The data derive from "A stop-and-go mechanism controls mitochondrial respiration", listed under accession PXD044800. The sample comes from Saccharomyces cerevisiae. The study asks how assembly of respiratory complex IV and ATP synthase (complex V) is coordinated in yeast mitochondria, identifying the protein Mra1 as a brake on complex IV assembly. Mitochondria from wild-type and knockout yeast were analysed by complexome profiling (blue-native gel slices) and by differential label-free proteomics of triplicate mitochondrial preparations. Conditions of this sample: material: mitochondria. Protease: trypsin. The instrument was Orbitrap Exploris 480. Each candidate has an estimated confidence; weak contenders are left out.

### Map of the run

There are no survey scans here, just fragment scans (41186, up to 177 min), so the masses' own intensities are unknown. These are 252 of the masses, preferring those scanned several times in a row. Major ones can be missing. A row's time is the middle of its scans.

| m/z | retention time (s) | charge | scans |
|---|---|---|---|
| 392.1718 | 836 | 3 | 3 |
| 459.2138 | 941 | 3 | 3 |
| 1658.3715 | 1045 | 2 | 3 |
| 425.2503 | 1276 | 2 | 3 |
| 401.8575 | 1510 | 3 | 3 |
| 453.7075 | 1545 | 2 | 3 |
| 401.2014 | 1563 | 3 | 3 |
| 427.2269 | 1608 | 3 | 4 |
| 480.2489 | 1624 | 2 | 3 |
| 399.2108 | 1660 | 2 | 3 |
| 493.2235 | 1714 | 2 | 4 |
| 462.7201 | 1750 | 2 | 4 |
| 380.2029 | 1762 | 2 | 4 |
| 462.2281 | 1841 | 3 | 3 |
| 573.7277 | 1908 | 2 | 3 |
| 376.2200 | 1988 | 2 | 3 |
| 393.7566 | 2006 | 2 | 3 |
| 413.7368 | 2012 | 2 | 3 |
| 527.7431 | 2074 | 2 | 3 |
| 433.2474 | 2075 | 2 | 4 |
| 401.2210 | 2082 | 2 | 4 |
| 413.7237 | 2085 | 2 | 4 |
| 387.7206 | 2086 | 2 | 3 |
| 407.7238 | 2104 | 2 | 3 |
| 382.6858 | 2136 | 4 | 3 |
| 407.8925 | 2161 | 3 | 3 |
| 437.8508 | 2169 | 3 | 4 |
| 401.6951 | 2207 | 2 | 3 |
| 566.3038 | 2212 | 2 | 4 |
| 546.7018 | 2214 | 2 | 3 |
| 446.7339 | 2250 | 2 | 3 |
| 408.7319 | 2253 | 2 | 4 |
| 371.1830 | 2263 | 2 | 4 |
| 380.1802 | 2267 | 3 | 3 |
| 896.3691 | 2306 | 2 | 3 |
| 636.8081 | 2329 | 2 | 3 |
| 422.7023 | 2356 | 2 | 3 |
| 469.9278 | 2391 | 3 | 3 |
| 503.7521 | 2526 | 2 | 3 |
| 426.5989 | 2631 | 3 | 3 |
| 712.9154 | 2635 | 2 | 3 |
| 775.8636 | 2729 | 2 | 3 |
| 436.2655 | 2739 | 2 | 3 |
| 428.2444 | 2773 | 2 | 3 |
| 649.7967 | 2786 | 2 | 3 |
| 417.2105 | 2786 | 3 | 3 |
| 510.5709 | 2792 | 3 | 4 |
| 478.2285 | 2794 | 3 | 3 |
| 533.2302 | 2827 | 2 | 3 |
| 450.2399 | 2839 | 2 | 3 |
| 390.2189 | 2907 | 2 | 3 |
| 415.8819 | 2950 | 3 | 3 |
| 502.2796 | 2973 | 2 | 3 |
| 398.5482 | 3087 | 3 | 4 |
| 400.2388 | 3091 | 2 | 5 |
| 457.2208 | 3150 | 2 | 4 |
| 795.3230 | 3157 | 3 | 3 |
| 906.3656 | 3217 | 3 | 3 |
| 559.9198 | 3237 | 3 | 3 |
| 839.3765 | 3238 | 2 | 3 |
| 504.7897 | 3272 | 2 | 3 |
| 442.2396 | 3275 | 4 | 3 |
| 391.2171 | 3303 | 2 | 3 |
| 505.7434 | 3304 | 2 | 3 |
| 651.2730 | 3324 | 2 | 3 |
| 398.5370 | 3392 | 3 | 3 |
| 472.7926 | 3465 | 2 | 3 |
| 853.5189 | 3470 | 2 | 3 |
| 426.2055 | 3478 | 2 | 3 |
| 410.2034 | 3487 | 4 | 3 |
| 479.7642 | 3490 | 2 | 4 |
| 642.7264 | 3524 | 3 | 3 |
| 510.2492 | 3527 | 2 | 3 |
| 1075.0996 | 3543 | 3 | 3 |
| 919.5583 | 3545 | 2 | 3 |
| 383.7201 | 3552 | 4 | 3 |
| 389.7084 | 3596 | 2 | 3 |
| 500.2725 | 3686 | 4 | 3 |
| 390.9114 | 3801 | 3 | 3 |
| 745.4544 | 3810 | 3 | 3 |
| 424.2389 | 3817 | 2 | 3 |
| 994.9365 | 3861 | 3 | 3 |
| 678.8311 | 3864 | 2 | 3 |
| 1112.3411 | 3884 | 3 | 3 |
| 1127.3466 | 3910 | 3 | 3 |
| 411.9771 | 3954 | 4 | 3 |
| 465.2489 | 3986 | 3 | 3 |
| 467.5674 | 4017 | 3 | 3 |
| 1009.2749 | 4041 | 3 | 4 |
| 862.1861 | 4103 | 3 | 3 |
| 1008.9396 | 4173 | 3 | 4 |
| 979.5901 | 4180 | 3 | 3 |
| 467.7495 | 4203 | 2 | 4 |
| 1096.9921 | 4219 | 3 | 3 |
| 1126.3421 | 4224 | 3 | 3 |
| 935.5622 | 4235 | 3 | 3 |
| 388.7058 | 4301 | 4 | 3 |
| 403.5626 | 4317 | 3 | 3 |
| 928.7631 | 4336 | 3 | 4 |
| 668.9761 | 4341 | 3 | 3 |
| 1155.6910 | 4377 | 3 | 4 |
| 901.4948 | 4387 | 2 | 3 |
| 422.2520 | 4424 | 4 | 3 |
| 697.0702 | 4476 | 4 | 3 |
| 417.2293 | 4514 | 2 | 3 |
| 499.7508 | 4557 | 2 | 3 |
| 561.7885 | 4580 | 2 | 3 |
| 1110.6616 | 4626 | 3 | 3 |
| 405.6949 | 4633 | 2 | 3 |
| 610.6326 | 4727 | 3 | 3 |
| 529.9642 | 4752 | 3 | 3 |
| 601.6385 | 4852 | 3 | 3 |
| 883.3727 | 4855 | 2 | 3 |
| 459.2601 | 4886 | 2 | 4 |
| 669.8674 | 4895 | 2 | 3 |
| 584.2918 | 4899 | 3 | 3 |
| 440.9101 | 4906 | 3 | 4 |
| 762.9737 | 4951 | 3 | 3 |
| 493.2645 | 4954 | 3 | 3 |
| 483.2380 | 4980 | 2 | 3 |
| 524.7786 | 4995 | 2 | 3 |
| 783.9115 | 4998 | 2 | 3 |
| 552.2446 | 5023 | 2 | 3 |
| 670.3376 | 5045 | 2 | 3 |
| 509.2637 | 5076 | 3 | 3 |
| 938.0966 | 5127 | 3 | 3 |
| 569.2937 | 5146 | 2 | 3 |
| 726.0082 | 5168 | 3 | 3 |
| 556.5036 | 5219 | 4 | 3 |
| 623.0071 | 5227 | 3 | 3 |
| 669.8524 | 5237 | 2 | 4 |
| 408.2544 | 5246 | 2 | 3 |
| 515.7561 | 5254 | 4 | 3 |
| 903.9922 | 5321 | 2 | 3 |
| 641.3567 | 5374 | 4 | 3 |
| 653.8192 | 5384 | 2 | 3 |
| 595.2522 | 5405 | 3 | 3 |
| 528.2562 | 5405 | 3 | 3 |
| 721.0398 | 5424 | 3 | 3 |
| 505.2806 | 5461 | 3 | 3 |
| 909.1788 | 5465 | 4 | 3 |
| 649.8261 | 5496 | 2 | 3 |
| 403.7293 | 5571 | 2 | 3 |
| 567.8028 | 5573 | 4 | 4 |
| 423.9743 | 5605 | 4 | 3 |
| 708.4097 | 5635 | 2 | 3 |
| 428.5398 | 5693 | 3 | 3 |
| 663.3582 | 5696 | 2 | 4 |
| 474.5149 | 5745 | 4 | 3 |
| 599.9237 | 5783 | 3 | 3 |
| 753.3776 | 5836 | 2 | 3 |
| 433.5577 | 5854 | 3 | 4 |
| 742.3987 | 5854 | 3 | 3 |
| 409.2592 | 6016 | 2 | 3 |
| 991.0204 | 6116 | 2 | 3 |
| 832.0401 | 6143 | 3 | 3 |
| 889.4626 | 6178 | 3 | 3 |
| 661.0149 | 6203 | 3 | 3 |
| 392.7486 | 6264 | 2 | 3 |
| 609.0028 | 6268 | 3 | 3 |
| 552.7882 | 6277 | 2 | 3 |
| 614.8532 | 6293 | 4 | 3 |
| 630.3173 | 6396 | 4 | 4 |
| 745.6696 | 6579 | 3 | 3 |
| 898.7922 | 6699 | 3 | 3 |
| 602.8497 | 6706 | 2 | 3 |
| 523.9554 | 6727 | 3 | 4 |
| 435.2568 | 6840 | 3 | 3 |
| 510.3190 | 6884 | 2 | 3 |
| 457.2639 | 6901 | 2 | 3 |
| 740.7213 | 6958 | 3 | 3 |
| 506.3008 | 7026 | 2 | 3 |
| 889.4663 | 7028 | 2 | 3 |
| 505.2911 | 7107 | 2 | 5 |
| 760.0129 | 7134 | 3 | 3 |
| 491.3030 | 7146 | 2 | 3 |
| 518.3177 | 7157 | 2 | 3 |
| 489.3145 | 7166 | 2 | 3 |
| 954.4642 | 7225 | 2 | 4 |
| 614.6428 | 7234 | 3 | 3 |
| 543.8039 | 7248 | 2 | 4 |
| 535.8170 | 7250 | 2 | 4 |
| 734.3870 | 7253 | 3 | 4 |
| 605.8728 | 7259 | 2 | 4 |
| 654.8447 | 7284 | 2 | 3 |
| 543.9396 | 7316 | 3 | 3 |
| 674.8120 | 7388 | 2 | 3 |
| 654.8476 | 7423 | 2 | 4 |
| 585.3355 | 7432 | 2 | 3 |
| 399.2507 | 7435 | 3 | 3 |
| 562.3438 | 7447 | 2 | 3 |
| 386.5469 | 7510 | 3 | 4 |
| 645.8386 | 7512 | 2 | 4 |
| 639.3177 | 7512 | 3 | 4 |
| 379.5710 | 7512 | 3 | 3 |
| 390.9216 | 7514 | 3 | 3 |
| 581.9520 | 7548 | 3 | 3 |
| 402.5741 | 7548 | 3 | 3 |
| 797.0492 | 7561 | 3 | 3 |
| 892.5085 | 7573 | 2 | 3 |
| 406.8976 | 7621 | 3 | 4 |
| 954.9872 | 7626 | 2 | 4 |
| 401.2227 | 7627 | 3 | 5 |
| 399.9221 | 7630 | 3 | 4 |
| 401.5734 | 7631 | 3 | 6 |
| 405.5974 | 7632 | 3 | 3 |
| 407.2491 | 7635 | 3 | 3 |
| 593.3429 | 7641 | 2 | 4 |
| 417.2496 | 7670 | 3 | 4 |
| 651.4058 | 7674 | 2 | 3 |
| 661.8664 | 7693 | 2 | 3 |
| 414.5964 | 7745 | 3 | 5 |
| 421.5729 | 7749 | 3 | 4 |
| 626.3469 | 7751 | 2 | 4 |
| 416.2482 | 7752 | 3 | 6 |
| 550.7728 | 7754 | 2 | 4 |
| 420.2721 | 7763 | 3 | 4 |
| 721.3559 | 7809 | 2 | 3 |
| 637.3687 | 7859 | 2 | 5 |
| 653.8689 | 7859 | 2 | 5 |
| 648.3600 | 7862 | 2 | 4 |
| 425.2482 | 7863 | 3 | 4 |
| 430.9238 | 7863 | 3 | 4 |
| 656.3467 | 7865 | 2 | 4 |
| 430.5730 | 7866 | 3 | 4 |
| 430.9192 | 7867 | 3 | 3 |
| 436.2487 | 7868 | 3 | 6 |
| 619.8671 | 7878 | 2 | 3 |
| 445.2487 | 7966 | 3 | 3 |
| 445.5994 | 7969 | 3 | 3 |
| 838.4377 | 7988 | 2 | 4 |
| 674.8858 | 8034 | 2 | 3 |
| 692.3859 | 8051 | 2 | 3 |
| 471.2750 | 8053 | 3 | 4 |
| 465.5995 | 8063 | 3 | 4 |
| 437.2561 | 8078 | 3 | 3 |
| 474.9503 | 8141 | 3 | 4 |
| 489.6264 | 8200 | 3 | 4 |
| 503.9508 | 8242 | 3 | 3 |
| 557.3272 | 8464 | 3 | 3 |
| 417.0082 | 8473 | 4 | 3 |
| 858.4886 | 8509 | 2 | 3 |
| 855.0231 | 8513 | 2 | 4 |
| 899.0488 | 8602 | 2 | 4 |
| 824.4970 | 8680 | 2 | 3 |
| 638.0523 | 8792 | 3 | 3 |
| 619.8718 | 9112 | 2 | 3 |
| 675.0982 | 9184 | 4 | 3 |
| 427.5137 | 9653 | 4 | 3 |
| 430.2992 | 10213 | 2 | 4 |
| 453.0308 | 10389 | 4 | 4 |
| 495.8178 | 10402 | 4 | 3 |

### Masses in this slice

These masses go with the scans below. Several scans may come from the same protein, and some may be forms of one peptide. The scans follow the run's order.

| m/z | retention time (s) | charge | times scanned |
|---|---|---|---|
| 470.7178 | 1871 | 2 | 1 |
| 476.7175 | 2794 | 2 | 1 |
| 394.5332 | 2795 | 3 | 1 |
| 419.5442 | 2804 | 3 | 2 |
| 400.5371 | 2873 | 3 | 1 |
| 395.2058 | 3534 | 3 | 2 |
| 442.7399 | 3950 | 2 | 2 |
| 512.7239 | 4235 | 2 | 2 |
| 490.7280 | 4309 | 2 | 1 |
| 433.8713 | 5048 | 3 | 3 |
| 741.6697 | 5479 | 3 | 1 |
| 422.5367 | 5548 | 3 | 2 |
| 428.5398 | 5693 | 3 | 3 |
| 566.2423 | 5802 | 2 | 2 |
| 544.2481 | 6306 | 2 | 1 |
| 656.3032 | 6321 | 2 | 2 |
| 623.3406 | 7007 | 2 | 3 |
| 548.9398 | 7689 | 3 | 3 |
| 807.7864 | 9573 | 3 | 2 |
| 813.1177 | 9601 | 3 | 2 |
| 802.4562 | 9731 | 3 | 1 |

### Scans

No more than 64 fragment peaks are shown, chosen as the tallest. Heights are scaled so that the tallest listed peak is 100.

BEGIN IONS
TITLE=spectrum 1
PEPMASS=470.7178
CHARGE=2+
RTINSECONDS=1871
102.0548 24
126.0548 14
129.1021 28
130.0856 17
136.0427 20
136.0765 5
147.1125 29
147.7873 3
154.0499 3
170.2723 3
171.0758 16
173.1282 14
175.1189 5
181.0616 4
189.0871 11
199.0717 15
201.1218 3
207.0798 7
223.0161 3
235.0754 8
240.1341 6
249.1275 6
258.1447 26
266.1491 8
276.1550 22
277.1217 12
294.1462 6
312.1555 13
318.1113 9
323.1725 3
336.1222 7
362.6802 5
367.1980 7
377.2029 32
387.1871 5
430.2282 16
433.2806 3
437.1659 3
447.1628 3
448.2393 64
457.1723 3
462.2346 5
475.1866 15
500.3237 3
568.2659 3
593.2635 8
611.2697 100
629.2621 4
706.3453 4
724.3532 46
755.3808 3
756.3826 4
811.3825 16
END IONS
Interpreted peaks: 102.0548: a1 | 129.1021: y1-H2O | 130.0856: y1-NH3 | 147.1125: y1 | 173.1282: int SL-CO | 189.0871: a2 | 199.0717: b2-H2O | 201.1218: int SL | 207.0798: int M(diox)A-CO | 235.0754: int M(diox)A | 249.1275: int LM(diox)-CO | 258.1447: y2-H2O | 276.1550: y2 | 277.1217: int LM(diox) | 312.1555: b3-H2O | 318.1113: int M(diox)AT-H2O | 336.1222: int M(diox)AT | 362.6802: y6 2+ | 377.2029: y3 | 430.2282: y4-H2O | 448.2393: y4 | 475.1866: b4-H2O | 593.2635: y5-H2O | 611.2697: y5 | 706.3453: y6-H2O | 724.3532: y6 | 811.3825: y7
Suggested sequence: ESLM(diox)ATEK 0.90
Source protein: Cytochrome c oxidase subunit 13, mitochondrial (COX13, P32799)

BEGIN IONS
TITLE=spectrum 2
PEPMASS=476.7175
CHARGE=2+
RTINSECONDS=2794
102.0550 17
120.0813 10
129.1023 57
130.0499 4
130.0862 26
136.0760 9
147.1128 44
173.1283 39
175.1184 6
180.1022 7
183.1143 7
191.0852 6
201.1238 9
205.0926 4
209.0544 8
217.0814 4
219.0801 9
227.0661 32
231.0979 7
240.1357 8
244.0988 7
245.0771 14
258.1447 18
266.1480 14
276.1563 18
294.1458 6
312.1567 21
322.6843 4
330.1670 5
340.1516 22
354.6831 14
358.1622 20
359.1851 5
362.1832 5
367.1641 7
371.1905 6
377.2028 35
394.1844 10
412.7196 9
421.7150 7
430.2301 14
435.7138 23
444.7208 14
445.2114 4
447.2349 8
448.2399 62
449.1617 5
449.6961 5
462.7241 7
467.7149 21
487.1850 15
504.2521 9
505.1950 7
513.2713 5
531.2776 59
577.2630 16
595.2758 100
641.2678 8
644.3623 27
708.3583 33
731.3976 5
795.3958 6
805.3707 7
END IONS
Relative to scan 1, this peptide measures about 12.00 Da heavier. Shared peaks include that scan's y1, y2, y3 and y4.
Interpreted peaks: 102.0550: imm(E) | 129.1023: y1-H2O | 130.0499: a1 | 130.0862: y1-NH3 | 147.1128: y1 | 173.1283: int SL-CO | 183.1143: int SL-H2O | 191.0852: int M(ox)A-CO | 201.1238: int SL | 217.0814: a2 | 219.0801: int M(ox)A | 227.0661: b2-H2O | 231.0979: int TE | 245.0771: b2 | 258.1447: y2-H2O | 276.1563: y2 | 322.6843: y6-CH4SO 2+ | 330.1670: a3 | 340.1516: b3-H2O | 354.6831: y6 2+ | 358.1622: b3 | 377.2028: y3 | 430.2301: y4-H2O | 444.7208: precursor-CH4SO 2+ | 448.2399: y4 | 467.7149: precursor-H2O 2+ | 487.1850: b4-H2O | 505.1950: b4 | 531.2776: y5-CH4SO | 577.2630: y5-H2O | 595.2758: y5 | 644.3623: y6-CH4SO | 708.3583: y6 | 731.3976: y7-CH4SO | 795.3958: y7
Suggested sequence: (fo)-ESLM(ox)ATEK 0.90
Source protein: Cytochrome c oxidase subunit 13, mitochondrial (COX13, P32799)

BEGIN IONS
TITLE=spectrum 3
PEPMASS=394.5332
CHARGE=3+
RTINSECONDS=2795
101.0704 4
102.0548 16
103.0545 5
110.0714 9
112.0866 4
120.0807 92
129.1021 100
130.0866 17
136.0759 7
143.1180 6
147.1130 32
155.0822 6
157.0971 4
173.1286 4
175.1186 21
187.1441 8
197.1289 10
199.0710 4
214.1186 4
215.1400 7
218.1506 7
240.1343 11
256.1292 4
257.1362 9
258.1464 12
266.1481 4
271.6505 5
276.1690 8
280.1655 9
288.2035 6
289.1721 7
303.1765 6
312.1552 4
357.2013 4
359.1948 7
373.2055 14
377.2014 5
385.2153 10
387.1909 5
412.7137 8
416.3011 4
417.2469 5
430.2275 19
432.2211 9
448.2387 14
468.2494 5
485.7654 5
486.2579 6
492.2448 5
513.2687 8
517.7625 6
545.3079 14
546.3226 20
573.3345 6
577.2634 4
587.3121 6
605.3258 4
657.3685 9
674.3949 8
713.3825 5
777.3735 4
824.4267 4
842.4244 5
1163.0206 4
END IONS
Interpreted peaks: 102.0548: imm(E) | 120.0807: imm(F) | 129.1021: y1-H2O | 130.0866: y1-NH3 | 147.1130: y1 | 240.1343: y2-H2O | 258.1464: y2 | 276.1690: b2 | 359.1948: y3 | 430.2275: y4 | 485.7654: y9-CH4SO 2+ | 492.2448: b4 | 513.2687: y5-CH4SO | 517.7625: y9 2+ | 577.2634: y5 | 587.3121: b5-H2O | 605.3258: b5 | 713.3825: y7-CH4SO | 777.3735: y7 | 842.4244: y8-CH4SO
Suggested sequence: FKESLM(ox)ATE(-h2o)K 0.85; else none of these 0.15
Source protein: Cytochrome c oxidase subunit 13, mitochondrial (COX13, P32799)

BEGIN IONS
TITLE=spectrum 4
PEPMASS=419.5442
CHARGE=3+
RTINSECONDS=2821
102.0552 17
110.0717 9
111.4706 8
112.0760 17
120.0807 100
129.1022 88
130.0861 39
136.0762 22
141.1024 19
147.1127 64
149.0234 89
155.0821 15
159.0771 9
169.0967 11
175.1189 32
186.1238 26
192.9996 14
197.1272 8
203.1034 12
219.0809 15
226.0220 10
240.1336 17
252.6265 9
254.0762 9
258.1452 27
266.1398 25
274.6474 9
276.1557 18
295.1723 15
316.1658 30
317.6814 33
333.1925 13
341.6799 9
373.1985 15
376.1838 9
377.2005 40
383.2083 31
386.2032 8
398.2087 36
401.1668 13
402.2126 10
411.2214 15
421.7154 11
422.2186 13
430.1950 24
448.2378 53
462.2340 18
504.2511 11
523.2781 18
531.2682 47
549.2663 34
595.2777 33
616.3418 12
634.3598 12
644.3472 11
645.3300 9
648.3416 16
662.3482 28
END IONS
Interpreted peaks: 102.0552: imm(E) | 120.0807: imm(F) | 129.1022: y1-H2O | 130.0861: y1-NH3 | 147.1127: y1 | 258.1452: y2-H2O | 276.1557: y2 | 316.1658: b2-NH3 | 333.1925: b2 | 377.2005: y3 | 398.2087: precursor-CH4SO 3+ | 448.2378: y4 | 462.2340: b3 | 549.2663: b4 | 595.2777: y5 | 634.3598: a5 | 644.3472: b5-H2O | 645.3300: b5-NH3 | 662.3482: b5
Suggested sequence: FK(cam)ESLM(ox)ATEK 0.50; else (cam)-FKESLM(ox)ATEK 0.25; else none of these 0.25
Source protein: Cytochrome c oxidase subunit 13, mitochondrial (COX13, P32799), if the peptide is right

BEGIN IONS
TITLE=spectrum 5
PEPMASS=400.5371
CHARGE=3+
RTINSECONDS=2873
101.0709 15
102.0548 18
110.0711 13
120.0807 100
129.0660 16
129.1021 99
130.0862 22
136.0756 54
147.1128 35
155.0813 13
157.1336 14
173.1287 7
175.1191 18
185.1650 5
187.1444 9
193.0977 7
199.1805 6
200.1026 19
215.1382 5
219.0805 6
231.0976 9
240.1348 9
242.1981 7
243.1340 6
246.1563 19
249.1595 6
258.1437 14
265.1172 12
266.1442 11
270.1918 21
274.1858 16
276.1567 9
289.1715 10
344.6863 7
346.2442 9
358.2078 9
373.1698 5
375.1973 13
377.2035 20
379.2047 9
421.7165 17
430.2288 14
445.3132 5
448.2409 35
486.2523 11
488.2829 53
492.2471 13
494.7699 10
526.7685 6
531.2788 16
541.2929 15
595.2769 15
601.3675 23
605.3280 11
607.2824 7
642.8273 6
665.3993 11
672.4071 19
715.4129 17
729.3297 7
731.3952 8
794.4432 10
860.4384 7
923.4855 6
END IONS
Against scan 3, the neutral mass is about 18.01 Da heavier. Recurring here: scan 3's b4, b5 and y1. Shifted by that mass, divided by the ion's charge: scan 3's y2 to 276.1567, y3 to 377.2035, y4 to 448.2409, y5 to 595.2769, y9 2+ to 526.7685.
Interpreted peaks: 102.0548: imm(E) | 120.0807: imm(F) | 129.1021: y1-H2O | 130.0862: y1-NH3 | 147.1128: y1 | 258.1437: y2-H2O | 276.1567: y2 | 377.2035: y3 | 379.2047: precursor-CH4SO 3+ | 430.2288: y4-H2O | 448.2409: y4 | 492.2471: b4 | 494.7699: y9-CH4SO 2+ | 526.7685: y9 2+ | 531.2788: y5-CH4SO | 595.2769: y5 | 605.3280: b5 | 731.3952: y7-CH4SO | 860.4384: y8-CH4SO
Suggested sequence: FKESLM(ox)ATEK 0.99
Source protein: Cytochrome c oxidase subunit 13, mitochondrial (COX13, P32799)

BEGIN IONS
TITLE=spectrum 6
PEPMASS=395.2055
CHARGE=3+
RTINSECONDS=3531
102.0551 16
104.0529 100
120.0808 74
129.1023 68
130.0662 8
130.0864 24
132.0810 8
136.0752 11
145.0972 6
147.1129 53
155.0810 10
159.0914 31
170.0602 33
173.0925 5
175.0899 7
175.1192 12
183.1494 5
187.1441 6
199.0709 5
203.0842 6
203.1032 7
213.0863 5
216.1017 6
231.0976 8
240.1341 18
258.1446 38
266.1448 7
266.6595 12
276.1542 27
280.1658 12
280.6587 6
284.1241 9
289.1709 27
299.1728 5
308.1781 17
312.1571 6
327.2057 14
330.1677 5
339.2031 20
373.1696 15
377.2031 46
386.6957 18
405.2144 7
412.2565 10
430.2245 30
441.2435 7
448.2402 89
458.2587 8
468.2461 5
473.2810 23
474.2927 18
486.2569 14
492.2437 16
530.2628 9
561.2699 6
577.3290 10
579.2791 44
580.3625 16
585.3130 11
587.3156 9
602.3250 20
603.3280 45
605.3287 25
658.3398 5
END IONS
Against scan 5, the neutral mass is about 15.99 Da lighter. Recurring here: scan 5's b4, b5, y1, y2, y3 and y4. Moved by the same mass: scan 5's y5 to 579.2791.
Interpreted peaks: 102.0551: imm(E) | 104.0529: imm(M) | 120.0808: imm(F) | 129.1023: y1-H2O | 130.0662: y2-NH3 2+ | 130.0864: y1-NH3 | 145.0972: int AT-CO | 147.1129: y1 | 155.0810: int AT-H2O | 173.0925: int AT | 175.0899: int MA-CO | 203.0842: int MA | 203.1032: int TE-CO | 213.0863: int TE-H2O | 231.0976: int TE | 258.1446: y2-H2O | 276.1542: y2 | 312.1571: int ESL-H2O | 330.1677: int ESL | 377.2031: y3 | 405.2144: b3 | 430.2245: y4-H2O | 448.2402: y4 | 458.2587: int KESL | 492.2437: b4 | 561.2699: y5-H2O | 579.2791: y5 | 587.3156: b5-H2O | 605.3287: b5
Suggested sequence: FKESLMATEK 0.99
Source protein: Cytochrome c oxidase subunit 13, mitochondrial (COX13, P32799)

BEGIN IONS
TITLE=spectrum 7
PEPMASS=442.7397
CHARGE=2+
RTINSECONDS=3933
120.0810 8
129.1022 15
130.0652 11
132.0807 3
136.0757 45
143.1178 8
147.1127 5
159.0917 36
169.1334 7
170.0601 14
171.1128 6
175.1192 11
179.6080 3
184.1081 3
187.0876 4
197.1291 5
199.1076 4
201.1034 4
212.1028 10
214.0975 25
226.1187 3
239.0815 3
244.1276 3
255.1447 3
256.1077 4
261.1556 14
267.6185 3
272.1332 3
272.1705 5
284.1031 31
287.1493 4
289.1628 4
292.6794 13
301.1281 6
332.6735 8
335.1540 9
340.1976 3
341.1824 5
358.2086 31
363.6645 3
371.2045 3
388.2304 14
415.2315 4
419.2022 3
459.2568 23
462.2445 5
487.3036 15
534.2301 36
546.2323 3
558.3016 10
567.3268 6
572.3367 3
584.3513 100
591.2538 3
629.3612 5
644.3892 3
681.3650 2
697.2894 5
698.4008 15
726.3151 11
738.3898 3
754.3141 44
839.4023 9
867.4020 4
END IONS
Interpreted peaks: 159.0917: imm(W) | 175.1192: y1 | 272.1332: y2-NH3 | 284.1031: b2-NH3 | 289.1628: y2 | 292.6794: y5 2+ | 301.1281: b2 | 371.2045: y3-NH3 | 388.2304: y3 | 487.3036: y4 | 567.3268: y5-NH3 | 584.3513: y5 | 681.3650: y6-NH3 | 698.4008: y6
Suggested sequence: WNPVVNR 0.99
Source protein: Cytochrome c oxidase subunit 13, mitochondrial (COX13, P32799)

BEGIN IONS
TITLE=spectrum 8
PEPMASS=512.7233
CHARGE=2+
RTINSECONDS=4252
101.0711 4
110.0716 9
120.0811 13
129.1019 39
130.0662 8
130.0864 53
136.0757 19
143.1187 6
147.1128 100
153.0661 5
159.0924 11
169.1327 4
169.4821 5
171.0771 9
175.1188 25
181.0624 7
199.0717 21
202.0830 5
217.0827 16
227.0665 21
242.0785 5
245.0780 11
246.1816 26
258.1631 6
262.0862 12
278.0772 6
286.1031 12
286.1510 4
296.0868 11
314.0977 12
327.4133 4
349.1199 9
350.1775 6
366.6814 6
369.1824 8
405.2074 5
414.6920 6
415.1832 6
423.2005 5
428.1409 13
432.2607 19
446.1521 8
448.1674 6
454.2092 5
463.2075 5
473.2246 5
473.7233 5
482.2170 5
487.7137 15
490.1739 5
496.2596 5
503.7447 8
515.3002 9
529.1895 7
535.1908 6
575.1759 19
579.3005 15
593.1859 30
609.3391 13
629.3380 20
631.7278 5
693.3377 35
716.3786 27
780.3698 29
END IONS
Interpreted peaks: 129.1019: y1-H2O | 130.0864: y1-NH3 | 147.1128: y1 | 159.0924: imm(W) | 202.0830: int SN | 217.0827: a2 | 227.0665: b2-H2O | 245.0780: b2 | 246.1816: y2 | 262.0862: int NM(ox) | 314.0977: b3-H2O | 349.1199: int SNM(ox) | 428.1409: b4-H2O | 432.2607: y3 | 446.1521: b4 | 448.1674: int NM(ox)W | 515.3002: y4-CH4SO | 529.1895: b5-CH4SO | 575.1759: b5-H2O | 579.3005: y4 | 593.1859: b5 | 629.3380: y5-CH4SO | 693.3377: y5 | 780.3698: y6
Suggested sequence: (fo)-DTSNM(ox)WVK 0.85; else none of these 0.15
Source protein: Cytochrome c oxidase subunit 13, mitochondrial (COX13, P32799)

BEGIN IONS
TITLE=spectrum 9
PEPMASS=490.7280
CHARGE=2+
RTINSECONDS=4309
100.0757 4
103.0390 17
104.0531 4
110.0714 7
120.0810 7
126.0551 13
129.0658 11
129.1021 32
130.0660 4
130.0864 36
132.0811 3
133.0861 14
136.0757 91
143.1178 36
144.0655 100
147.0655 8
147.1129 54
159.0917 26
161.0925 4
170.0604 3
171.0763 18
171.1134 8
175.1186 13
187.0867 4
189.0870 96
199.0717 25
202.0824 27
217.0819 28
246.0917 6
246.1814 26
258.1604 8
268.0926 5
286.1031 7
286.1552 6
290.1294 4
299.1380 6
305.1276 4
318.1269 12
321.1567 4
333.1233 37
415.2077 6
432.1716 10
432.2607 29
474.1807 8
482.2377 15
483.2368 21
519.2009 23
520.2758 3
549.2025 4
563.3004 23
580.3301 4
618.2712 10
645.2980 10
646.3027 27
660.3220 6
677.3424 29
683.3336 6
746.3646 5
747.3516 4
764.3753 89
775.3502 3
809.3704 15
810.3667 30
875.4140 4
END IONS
Relative to scan 8, this peptide measures about 43.99 Da lighter. The peaks in common include that scan's y1, y2 and y3. Moved by the same mass: that scan's b5 to 549.2025.
Interpreted peaks: 104.0531: imm(M) | 129.1021: y1-H2O | 130.0864: y1-NH3 | 147.1129: y1 | 159.0917: imm(W) | 189.0870: a2 | 199.0717: b2-H2O | 202.0824: int SN | 217.0819: b2 | 246.0917: int NM | 246.1814: y2 | 258.1604: int WV-CO | 286.1031: b3-H2O | 286.1552: int WV | 318.1269: int MW | 333.1233: int SNM | 432.1716: int NMW | 432.2607: y3 | 519.2009: int SNMW | 549.2025: b5 | 563.3004: y4 | 660.3220: y5-NH3 | 677.3424: y5 | 746.3646: y6-H2O | 747.3516: y6-NH3 | 764.3753: y6
Suggested sequence: DTSNMWVK 0.99
Source protein: Cytochrome c oxidase subunit 13, mitochondrial (COX13, P32799)

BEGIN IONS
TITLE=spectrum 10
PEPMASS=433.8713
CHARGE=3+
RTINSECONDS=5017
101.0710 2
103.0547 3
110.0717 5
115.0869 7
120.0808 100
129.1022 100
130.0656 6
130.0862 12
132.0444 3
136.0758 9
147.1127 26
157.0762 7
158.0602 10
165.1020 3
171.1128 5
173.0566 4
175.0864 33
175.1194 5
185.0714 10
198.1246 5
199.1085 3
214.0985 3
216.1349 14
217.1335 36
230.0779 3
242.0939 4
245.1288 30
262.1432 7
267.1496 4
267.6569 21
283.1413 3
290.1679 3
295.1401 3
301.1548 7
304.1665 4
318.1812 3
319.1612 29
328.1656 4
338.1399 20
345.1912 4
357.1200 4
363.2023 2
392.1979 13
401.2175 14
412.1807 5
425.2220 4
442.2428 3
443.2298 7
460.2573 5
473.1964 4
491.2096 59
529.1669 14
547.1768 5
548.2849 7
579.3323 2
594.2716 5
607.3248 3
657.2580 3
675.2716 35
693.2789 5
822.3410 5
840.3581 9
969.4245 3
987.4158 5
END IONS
Interpreted peaks: 120.0808: imm(F) | 129.1022: y1-H2O | 130.0862: y1-NH3 | 147.1127: y1 | 173.0566: int GD | 198.1246: b2-H2O | 199.1085: b2-NH3 | 216.1349: b2 | 217.1335: int PF-CO | 230.0779: int GDG | 245.1288: int PF | 262.1432: y2 | 301.1548: y3-H2O | 304.1665: b5 2+ | 319.1612: y3 | 338.1399: y6-H2O 2+ | 392.1979: int PFF | 442.2428: b4-H2O | 443.2298: b4-NH3 | 460.2573: b4 | 473.1964: y5-H2O | 491.2096: y5 | 579.3323: a5 | 594.2716: int PFFW(ox) | 607.3248: b5 | 675.2716: y6-H2O | 693.2789: y6 | 822.3410: y7-H2O | 840.3581: y7 | 969.4245: y8-H2O | 987.4158: y8
Suggested sequence: SKPFFW(ox)GDGDK 0.90
Source protein: Cytochrome c oxidase subunit 13, mitochondrial (COX13, P32799)

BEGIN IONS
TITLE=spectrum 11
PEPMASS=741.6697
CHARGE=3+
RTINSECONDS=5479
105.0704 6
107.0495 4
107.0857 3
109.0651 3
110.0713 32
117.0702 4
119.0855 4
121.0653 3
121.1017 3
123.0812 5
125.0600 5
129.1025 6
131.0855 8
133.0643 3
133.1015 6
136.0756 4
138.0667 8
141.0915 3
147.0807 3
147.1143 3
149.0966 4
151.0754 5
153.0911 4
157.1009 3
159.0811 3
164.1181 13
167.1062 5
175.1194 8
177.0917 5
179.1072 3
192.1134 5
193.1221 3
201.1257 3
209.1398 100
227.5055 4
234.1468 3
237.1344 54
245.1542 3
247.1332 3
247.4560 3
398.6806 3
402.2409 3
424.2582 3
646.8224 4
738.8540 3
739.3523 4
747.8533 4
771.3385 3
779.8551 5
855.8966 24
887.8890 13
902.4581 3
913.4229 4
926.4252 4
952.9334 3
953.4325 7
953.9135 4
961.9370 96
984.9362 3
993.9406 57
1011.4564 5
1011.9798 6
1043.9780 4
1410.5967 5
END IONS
Interpreted peaks: no assignments
Suggested sequence: unidentified

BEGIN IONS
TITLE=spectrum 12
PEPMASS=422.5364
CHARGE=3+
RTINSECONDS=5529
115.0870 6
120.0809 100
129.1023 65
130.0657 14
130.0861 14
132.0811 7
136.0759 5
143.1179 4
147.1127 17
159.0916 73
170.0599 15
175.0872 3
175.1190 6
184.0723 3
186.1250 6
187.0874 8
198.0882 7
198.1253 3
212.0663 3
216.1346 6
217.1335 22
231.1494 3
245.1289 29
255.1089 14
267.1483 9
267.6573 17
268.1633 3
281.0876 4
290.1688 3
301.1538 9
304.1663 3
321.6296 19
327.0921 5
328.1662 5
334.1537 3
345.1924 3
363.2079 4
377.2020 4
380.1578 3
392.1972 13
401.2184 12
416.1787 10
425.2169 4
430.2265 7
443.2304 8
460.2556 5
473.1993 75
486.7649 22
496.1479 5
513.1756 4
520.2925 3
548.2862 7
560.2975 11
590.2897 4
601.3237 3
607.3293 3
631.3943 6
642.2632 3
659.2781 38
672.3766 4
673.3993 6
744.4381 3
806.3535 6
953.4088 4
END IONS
Against scan 10, this peptide measures about 34.00 Da lighter. Recurring here: scan 10's b2, b4, b5, b5 2+ and y1. Moved by the same mass: scan 10's y6 to 659.2781, y7 to 806.3535, y8 to 953.4088.
Interpreted peaks: 120.0809: imm(F) | 129.1023: y1-H2O | 130.0861: y1-NH3 | 147.1127: y1 | 159.0916: imm(W) | 198.1253: b2-H2O | 216.1346: b2 | 217.1335: int PF-CO | 245.1289: int PF | 301.1538: y3 | 304.1663: b5 2+ | 321.6296: y6-NH3 2+ | 327.0921: int GDGD(-h2o) | 334.1537: int FW | 392.1972: int PFF | 416.1787: y4 | 443.2304: b4-NH3 | 460.2556: b4 | 473.1993: y5 | 520.2925: int KPFF | 607.3293: b5 | 659.2781: y6 | 806.3535: y7 | 953.4088: y8
Suggested sequence: SKPFFWGDGD(-h2o)K 0.75; else SKPFFWGD(-h2o)GDK 0.15
Source protein: Cytochrome c oxidase subunit 13, mitochondrial (COX13, P32799)

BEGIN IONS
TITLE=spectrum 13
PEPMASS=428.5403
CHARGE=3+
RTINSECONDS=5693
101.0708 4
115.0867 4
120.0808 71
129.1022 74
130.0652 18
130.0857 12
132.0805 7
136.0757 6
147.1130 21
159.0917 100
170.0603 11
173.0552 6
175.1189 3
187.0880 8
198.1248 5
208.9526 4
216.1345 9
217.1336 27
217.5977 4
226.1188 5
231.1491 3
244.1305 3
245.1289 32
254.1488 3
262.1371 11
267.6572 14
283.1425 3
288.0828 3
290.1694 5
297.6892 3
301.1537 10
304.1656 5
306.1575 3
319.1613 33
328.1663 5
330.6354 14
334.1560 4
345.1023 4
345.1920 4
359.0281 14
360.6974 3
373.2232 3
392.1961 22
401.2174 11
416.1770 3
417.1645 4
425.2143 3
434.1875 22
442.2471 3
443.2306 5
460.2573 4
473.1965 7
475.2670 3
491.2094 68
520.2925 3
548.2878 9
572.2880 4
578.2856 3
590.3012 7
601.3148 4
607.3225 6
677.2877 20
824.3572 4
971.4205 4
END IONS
Relative to scan 10, this peptide measures about 15.99 Da lighter. Shared peaks include that scan's b2, b4, b5, b5 2+, y1, y2, y3 and y5. Shifted by that mass: scan 10's y6 to 677.2877, y7 to 824.3572, y8 to 971.4205.
Interpreted peaks: 120.0808: imm(F) | 129.1022: y1-H2O | 130.0857: y1-NH3 | 147.1130: y1 | 159.0917: imm(W) | 173.0552: int GD | 198.1248: b2-H2O | 216.1345: b2 | 217.1336: int PF-CO | 217.5977: y4 2+ | 244.1305: y2-H2O | 245.1289: int PF | 262.1371: y2 | 288.0828: int DGD | 301.1537: y3-H2O | 304.1656: b5 2+ | 306.1575: int FW-CO | 319.1613: y3 | 330.6354: y6-NH3 2+ | 334.1560: int FW | 345.1023: int GDGD | 373.2232: int KPF | 392.1961: int PFF | 416.1770: y4-H2O | 417.1645: y4-NH3 | 434.1875: y4 | 442.2471: b4-H2O | 443.2306: b4-NH3 | 460.2573: b4 | 473.1965: y5-H2O | 491.2094: y5 | 520.2925: int KPFF | 590.3012: b5-NH3 | 607.3225: b5 | 677.2877: y6 | 824.3572: y7 | 971.4205: y8
Suggested sequence: SKPFFWGDGDK 0.99
Source protein: Cytochrome c oxidase subunit 13, mitochondrial (COX13, P32799)

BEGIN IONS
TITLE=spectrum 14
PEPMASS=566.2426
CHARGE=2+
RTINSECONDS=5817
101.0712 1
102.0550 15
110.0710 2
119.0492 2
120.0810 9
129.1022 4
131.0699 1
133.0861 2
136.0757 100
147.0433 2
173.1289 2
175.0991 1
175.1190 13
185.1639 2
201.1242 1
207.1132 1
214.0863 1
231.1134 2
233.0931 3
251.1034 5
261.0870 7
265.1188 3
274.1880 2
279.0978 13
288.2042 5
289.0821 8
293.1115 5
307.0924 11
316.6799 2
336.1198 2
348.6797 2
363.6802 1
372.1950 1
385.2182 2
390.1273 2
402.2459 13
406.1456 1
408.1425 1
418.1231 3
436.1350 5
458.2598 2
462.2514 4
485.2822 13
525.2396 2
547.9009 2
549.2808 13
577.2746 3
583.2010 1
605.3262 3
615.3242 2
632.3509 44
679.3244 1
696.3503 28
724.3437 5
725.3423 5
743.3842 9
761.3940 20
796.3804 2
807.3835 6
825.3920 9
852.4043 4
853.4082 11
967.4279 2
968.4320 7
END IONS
Interpreted peaks: 102.0550: imm(E) | 120.0810: imm(F) | 136.0757: imm(Y) | 175.1190: y1 | 265.1188: int YE-CO | 279.0978: a2 | 288.2042: y2 | 289.0821: b2-H2O | 293.1115: int YE | 307.0924: b2 | 316.6799: y5-CH4SO 2+ | 348.6797: y5 2+ | 385.2182: y3-NH3 | 402.2459: y3 | 408.1425: a3 | 418.1231: b3-H2O | 436.1350: b3 | 485.2822: y4-CH4SO | 549.2808: y4 | 583.2010: b4 | 632.3509: y5-CH4SO | 679.3244: y5-NH3 | 696.3503: y5 | 761.3940: y6-CH4SO | 807.3835: y6-H2O | 825.3920: y6
Suggested sequence: (fo)-DYEFM(ox)NIR 0.85; else none of these 0.15
Source protein: Cytochrome c oxidase subunit 13, mitochondrial (COX13, P32799)

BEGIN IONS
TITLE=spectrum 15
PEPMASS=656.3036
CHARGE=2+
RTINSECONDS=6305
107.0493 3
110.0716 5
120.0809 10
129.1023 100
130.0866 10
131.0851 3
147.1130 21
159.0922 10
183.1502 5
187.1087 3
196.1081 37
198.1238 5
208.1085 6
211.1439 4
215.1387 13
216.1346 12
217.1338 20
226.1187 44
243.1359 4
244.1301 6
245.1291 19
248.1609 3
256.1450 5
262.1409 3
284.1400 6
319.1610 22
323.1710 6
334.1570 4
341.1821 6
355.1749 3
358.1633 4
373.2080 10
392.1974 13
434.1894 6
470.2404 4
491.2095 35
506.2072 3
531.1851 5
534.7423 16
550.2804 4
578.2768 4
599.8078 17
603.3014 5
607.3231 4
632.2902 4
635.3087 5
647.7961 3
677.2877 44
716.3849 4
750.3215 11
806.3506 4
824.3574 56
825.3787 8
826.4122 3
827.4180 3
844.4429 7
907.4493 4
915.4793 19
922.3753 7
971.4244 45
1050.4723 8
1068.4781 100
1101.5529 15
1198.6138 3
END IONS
Compared with scan 13, the neutral mass is about 27.99 Da heavier. Shared peaks include that scan's y1, y2, y3, y4, y5, y6, y7 and y8. Shifted by that mass: scan 13's b2 to 244.1301.
Interpreted peaks: 120.0809: imm(F) | 129.1023: y1-H2O | 130.0866: y1-NH3 | 147.1130: y1 | 159.0922: imm(W) | 216.1346: a2 | 217.1338: int PF-CO | 226.1187: b2-H2O | 244.1301: b2 | 245.1291: int PF | 262.1409: y2 | 319.1610: y3 | 323.1710: b3-H2O | 334.1570: int FW | 341.1821: b3 | 392.1974: int PFF | 434.1894: y4 | 470.2404: b4-H2O | 491.2095: y5 | 506.2072: int FWGD | 534.7423: y9 2+ | 578.2768: int PFFW | 647.7961: precursor-NH3 2+ | 677.2877: y6 | 750.3215: int PFFWGD | 806.3506: y7-H2O | 824.3574: y7 | 971.4244: y8 | 1050.4723: b9 | 1068.4781: y9
Suggested sequence: (fo)-SKPFFWGDGDK 0.80; else SK(fo)PFFWGDGDK 0.10
Source protein: Cytochrome c oxidase subunit 13, mitochondrial (COX13, P32799)

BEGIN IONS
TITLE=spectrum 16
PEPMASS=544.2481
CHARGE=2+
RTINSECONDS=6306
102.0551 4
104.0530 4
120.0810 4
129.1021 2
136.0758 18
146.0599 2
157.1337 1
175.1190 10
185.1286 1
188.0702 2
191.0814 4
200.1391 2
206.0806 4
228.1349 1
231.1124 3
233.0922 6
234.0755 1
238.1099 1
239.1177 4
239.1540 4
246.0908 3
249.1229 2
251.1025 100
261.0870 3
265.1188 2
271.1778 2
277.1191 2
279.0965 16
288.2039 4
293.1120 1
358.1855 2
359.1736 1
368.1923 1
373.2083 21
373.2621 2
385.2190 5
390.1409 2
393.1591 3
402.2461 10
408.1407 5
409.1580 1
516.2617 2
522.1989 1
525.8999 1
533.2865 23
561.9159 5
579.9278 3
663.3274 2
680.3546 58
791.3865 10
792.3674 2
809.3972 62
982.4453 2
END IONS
Compared with scan 14, this peptide measures about 43.99 Da lighter. Shared peaks include that scan's y1, y2 and y3.
Interpreted peaks: 102.0551: imm(E) | 104.0530: imm(M) | 120.0810: imm(F) | 136.0758: imm(Y) | 175.1190: y1 | 200.1391: int NI-CO | 228.1349: int NI | 246.0908: int MN | 249.1229: int EF-CO | 251.1025: a2 | 261.0870: b2-H2O | 265.1188: int YE-CO | 271.1778: y2-NH3 | 277.1191: int EF | 279.0965: b2 | 288.2039: y2 | 293.1120: int YE | 359.1736: int MNI | 385.2190: y3-NH3 | 393.1591: int FMN | 402.2461: y3 | 408.1407: b3 | 516.2617: y4-NH3 | 522.1989: int EFMN | 533.2865: y4 | 663.3274: y5-NH3 | 680.3546: y5 | 791.3865: y6-H2O | 792.3674: y6-NH3 | 809.3972: y6
Suggested sequence: DYEFMNIR 0.99
Source protein: Cytochrome c oxidase subunit 13, mitochondrial (COX13, P32799)

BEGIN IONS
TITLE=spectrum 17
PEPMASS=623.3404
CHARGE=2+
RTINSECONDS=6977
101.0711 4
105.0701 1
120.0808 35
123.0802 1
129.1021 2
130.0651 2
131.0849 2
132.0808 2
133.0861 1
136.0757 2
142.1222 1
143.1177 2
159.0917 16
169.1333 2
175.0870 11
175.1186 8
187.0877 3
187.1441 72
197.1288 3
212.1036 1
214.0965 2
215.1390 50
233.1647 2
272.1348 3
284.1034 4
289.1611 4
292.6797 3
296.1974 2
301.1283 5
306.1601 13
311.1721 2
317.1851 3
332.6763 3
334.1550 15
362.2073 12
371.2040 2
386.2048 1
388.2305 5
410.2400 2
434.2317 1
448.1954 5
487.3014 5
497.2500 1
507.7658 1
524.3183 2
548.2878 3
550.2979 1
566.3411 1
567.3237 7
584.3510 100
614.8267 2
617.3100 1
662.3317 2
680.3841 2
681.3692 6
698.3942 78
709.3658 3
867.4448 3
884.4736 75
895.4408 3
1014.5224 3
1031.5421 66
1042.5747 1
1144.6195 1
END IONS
Against scan 7, the neutral mass is about 361.20 Da heavier. Shared peaks include scan 7's y1, y2, y3, y4, y5, y5 2+ and y6. Shifted by that mass: that scan's b2 to 662.3317 (b5 here).
Interpreted peaks: 120.0808: imm(F) | 159.0917: imm(W) | 175.1186: y1 | 187.1441: a2 | 197.1288: b2-H2O | 212.1036: int NP | 215.1390: b2 | 272.1348: y2-NH3 | 289.1611: y2 | 292.6797: y5 2+ | 296.1974: int PVV | 301.1283: int WN | 306.1601: int FW-CO | 311.1721: int NPV | 334.1550: int FW | 362.2073: b3 | 371.2040: y3-NH3 | 388.2305: y3 | 410.2400: int NPVV | 434.2317: y7-NH3 2+ | 448.1954: int FWN | 487.3014: y4 | 497.2500: int WNPV | 507.7658: y8-NH3 2+ | 548.2878: b4 | 567.3237: y5-NH3 | 584.3510: y5 | 614.8267: precursor-NH3 2+ | 662.3317: b5 | 681.3692: y6-NH3 | 698.3942: y6 | 867.4448: y7-NH3 | 884.4736: y7 | 1014.5224: y8-NH3 | 1031.5421: y8 | 1144.6195: y9
Suggested sequence: TLFWNPVVNR 0.99
Source protein: Cytochrome c oxidase subunit 13, mitochondrial (COX13, P32799)

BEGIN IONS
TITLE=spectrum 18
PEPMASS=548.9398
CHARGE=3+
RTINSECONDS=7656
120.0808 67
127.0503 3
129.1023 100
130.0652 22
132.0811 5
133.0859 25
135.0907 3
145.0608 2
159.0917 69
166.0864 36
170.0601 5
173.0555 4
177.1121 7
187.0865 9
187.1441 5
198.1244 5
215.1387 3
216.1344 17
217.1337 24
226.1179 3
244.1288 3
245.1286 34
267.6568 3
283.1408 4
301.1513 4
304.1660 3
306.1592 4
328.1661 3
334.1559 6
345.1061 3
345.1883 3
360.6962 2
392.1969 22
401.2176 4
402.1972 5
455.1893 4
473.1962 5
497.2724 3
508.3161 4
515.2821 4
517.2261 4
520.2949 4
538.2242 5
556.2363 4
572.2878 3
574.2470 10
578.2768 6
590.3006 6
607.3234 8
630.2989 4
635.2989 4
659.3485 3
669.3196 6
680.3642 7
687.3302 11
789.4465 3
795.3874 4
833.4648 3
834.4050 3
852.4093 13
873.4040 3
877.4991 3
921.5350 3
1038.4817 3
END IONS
Compared with scan 13, the neutral mass is about 361.20 Da heavier. Recurring here: scan 13's b2, b5 and b5 2+. Moved by the same mass: that scan's y1 to 508.3161 (y4 here), y3 to 680.3642 (y6 here), y4 to 795.3874 (y7 here), y5 to 852.4093 (y8 here), y6 to 1038.4817 (y9 here).
Interpreted peaks: 120.0808: imm(F) | 159.0917: imm(W) | 166.0864: y1 | 198.1244: b2-H2O | 216.1344: b2 | 301.1513: int GDK | 304.1660: b5 2+ | 345.1061: int GDGD | 392.1969: int PFF | 402.1972: int GDKT | 508.3161: y4 | 520.2949: int KPFF | 578.2768: int PFFW | 590.3006: b5-NH3 | 607.3234: b5 | 635.2989: int PFFWG | 680.3642: y6 | 795.3874: y7 | 834.4050: y8-H2O | 852.4093: y8 | 1038.4817: y9
Suggested sequence: SKPFFWGDGDKTLF 0.99
Source protein: Cytochrome c oxidase subunit 13, mitochondrial (COX13, P32799)

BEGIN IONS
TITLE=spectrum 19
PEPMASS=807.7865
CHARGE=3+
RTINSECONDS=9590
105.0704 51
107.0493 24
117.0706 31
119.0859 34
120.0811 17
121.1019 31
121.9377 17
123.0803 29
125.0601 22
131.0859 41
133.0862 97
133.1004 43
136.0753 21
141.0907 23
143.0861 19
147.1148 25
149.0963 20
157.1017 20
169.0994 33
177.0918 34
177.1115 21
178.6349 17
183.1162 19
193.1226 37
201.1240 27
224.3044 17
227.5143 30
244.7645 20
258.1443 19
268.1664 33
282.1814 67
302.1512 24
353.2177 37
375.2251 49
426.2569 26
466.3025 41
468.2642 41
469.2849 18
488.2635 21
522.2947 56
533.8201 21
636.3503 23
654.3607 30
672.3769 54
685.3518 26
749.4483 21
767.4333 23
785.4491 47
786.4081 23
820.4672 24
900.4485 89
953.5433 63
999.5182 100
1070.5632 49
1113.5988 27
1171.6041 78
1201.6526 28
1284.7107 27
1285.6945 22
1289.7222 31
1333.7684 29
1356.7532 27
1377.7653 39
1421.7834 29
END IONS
Interpreted peaks: 120.0811: imm(F) | 136.0753: imm(Y) | 147.1148: y1 | 169.0994: int PA | 183.1162: b2-H2O | 201.1240: b2 | 258.1443: y2-H2O | 282.1814: b3-H2O | 302.1512: int VW(ox) | 353.2177: int ALPA | 375.2251: y3 | 466.3025: int PAIAL | 522.2947: y4 | 654.3607: b6-H2O | 672.3769: b6 | 685.3518: y5 | 785.4491: b7 | 786.4081: y6 | 900.4485: y7 | 953.5433: b9 | 999.5182: y8 | 1070.5632: y9 | 1171.6041: y10
Suggested sequence: ISVW(ox)VALPAIALTAVNTYFVEK 0.70; else none of these 0.30
Source protein: Cytochrome c oxidase subunit 13, mitochondrial (COX13, P32799), if the peptide is right

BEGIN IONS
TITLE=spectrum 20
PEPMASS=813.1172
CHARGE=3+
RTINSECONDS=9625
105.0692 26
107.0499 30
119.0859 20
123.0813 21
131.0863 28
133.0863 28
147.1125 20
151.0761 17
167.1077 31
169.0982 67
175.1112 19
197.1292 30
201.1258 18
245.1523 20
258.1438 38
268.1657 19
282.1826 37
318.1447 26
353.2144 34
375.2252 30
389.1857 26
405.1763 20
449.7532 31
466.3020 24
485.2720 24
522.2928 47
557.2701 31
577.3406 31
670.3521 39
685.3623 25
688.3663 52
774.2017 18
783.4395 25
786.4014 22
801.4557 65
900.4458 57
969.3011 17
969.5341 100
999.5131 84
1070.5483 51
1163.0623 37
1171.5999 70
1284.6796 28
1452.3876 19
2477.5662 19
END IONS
Interpreted peaks: 147.1125: y1 | 169.0982: int PA | 201.1258: b2 | 258.1438: y2-H2O | 282.1826: b3-H2O | 318.1447: int VW(diox) | 375.2252: y3 | 405.1763: int SVW(diox) | 466.3020: int PAIAL | 522.2928: y4 | 670.3521: b6-H2O | 685.3623: y5 | 688.3663: b6 | 783.4395: b7-H2O | 786.4014: y6 | 801.4557: b7 | 900.4458: y7 | 969.5341: b9 | 999.5131: y8 | 1070.5483: y9 | 1171.5999: y10 | 1284.6796: y11
Suggested sequence: ISVW(diox)VALPAIALTAVNTYFVEK 0.85; else none of these 0.15
Source protein: Cytochrome c oxidase subunit 13, mitochondrial (COX13, P32799)

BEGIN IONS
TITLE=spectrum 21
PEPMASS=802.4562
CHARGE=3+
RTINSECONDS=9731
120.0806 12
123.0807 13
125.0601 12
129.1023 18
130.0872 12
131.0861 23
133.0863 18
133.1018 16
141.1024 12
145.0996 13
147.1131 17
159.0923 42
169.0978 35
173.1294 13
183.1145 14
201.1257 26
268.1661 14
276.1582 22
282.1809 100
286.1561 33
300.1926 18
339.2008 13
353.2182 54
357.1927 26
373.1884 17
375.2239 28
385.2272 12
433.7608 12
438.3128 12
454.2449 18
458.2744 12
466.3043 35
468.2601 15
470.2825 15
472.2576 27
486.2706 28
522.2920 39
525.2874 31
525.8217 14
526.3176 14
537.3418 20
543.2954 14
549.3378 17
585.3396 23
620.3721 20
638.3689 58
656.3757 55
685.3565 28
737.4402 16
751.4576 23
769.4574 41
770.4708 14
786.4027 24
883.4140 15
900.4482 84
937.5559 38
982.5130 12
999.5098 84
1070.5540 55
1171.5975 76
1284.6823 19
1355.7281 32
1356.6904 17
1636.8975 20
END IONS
Compared with scan 20, the neutral mass is about 31.98 Da lighter. Shared peaks include scan 20's y4, y5, y6, y7, y8, y9, y10 and y11. Shifted by that mass: that scan's b6 to 656.3757, b7 to 769.4574, b9 to 937.5559.
Interpreted peaks: 120.0806: imm(F) | 129.1023: y1-H2O | 130.0872: y1-NH3 | 141.1024: int PA-CO | 147.1131: y1 | 159.0923: imm(W) | 169.0978: int PA | 173.1294: a2 | 183.1145: b2-H2O | 201.1257: b2 | 276.1582: y2 | 282.1809: b3-H2O | 286.1561: int VW | 300.1926: b3 | 353.2182: int ALPA | 357.1927: int WVA | 373.1884: int SVW | 375.2239: y3 | 458.2744: a4 | 466.3043: int PAIAL | 468.2601: b4-H2O | 472.2576: int SVWV | 486.2706: b4 | 522.2920: y4 | 585.3396: b5 | 638.3689: b6-H2O | 656.3757: b6 | 685.3565: y5 | 751.4576: b7-H2O | 769.4574: b7 | 786.4027: y6 | 883.4140: y7-NH3 | 900.4482: y7 | 937.5559: b9 | 999.5098: y8 | 1070.5540: y9 | 1171.5975: y10 | 1284.6823: y11 | 1355.7281: y12 | 1636.8975: y15
Suggested sequence: ISVWVALPAIALTAVNTYFVEK 0.99
Source protein: Cytochrome c oxidase subunit 13, mitochondrial (COX13, P32799)

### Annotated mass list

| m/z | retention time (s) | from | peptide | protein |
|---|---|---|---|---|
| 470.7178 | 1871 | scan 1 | ESLM(diox)ATEK | COX13 |
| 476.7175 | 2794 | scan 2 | (fo)-ESLM(ox)ATEK | COX13 |
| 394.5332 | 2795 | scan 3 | FKESLM(ox)ATE(-h2o)K | COX13 |
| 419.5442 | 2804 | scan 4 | FK(cam)ESLM(ox)ATEK (only a guess) | COX13, if the peptide is right |
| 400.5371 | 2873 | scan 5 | FKESLM(ox)ATEK | COX13 |
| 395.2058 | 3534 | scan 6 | FKESLMATEK | COX13 |
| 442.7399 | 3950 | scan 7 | WNPVVNR | COX13 |
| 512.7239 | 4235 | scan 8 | (fo)-DTSNM(ox)WVK | COX13 |
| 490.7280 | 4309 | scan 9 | DTSNMWVK | COX13 |
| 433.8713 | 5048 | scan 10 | SKPFFW(ox)GDGDK | COX13 |
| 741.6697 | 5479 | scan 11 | no label | - |
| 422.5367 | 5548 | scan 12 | SKPFFWGDGD(-h2o)K (site uncertain) | COX13 |
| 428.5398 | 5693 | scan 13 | SKPFFWGDGDK | COX13 |
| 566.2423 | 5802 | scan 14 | (fo)-DYEFM(ox)NIR | COX13 |
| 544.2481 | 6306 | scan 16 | DYEFMNIR | COX13 |
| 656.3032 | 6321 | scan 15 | (fo)-SKPFFWGDGDK (site uncertain) | COX13 |
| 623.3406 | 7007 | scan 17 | TLFWNPVVNR | COX13 |
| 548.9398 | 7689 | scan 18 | SKPFFWGDGDKTLF | COX13 |
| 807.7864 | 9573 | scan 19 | ISVW(ox)VALPAIALTAVNTYFVEK (uncertain) | COX13, if the peptide is right |
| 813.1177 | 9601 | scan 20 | ISVW(diox)VALPAIALTAVNTYFVEK | COX13 |
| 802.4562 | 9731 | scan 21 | ISVWVALPAIALTAVNTYFVEK | COX13 |

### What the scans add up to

- Scans 1, 2, 3, 5, 6, 7, 8, 9, 10, 12, 13, 14, 15, 16, 17, 18, 20 and 21: 9 peptides of Cytochrome c oxidase subunit 13, mitochondrial (COX13, P32799). These scans cover residues 33-42, 46-75 and 95-123 of its 129 residues. Scans 4 and 19 may belong here too.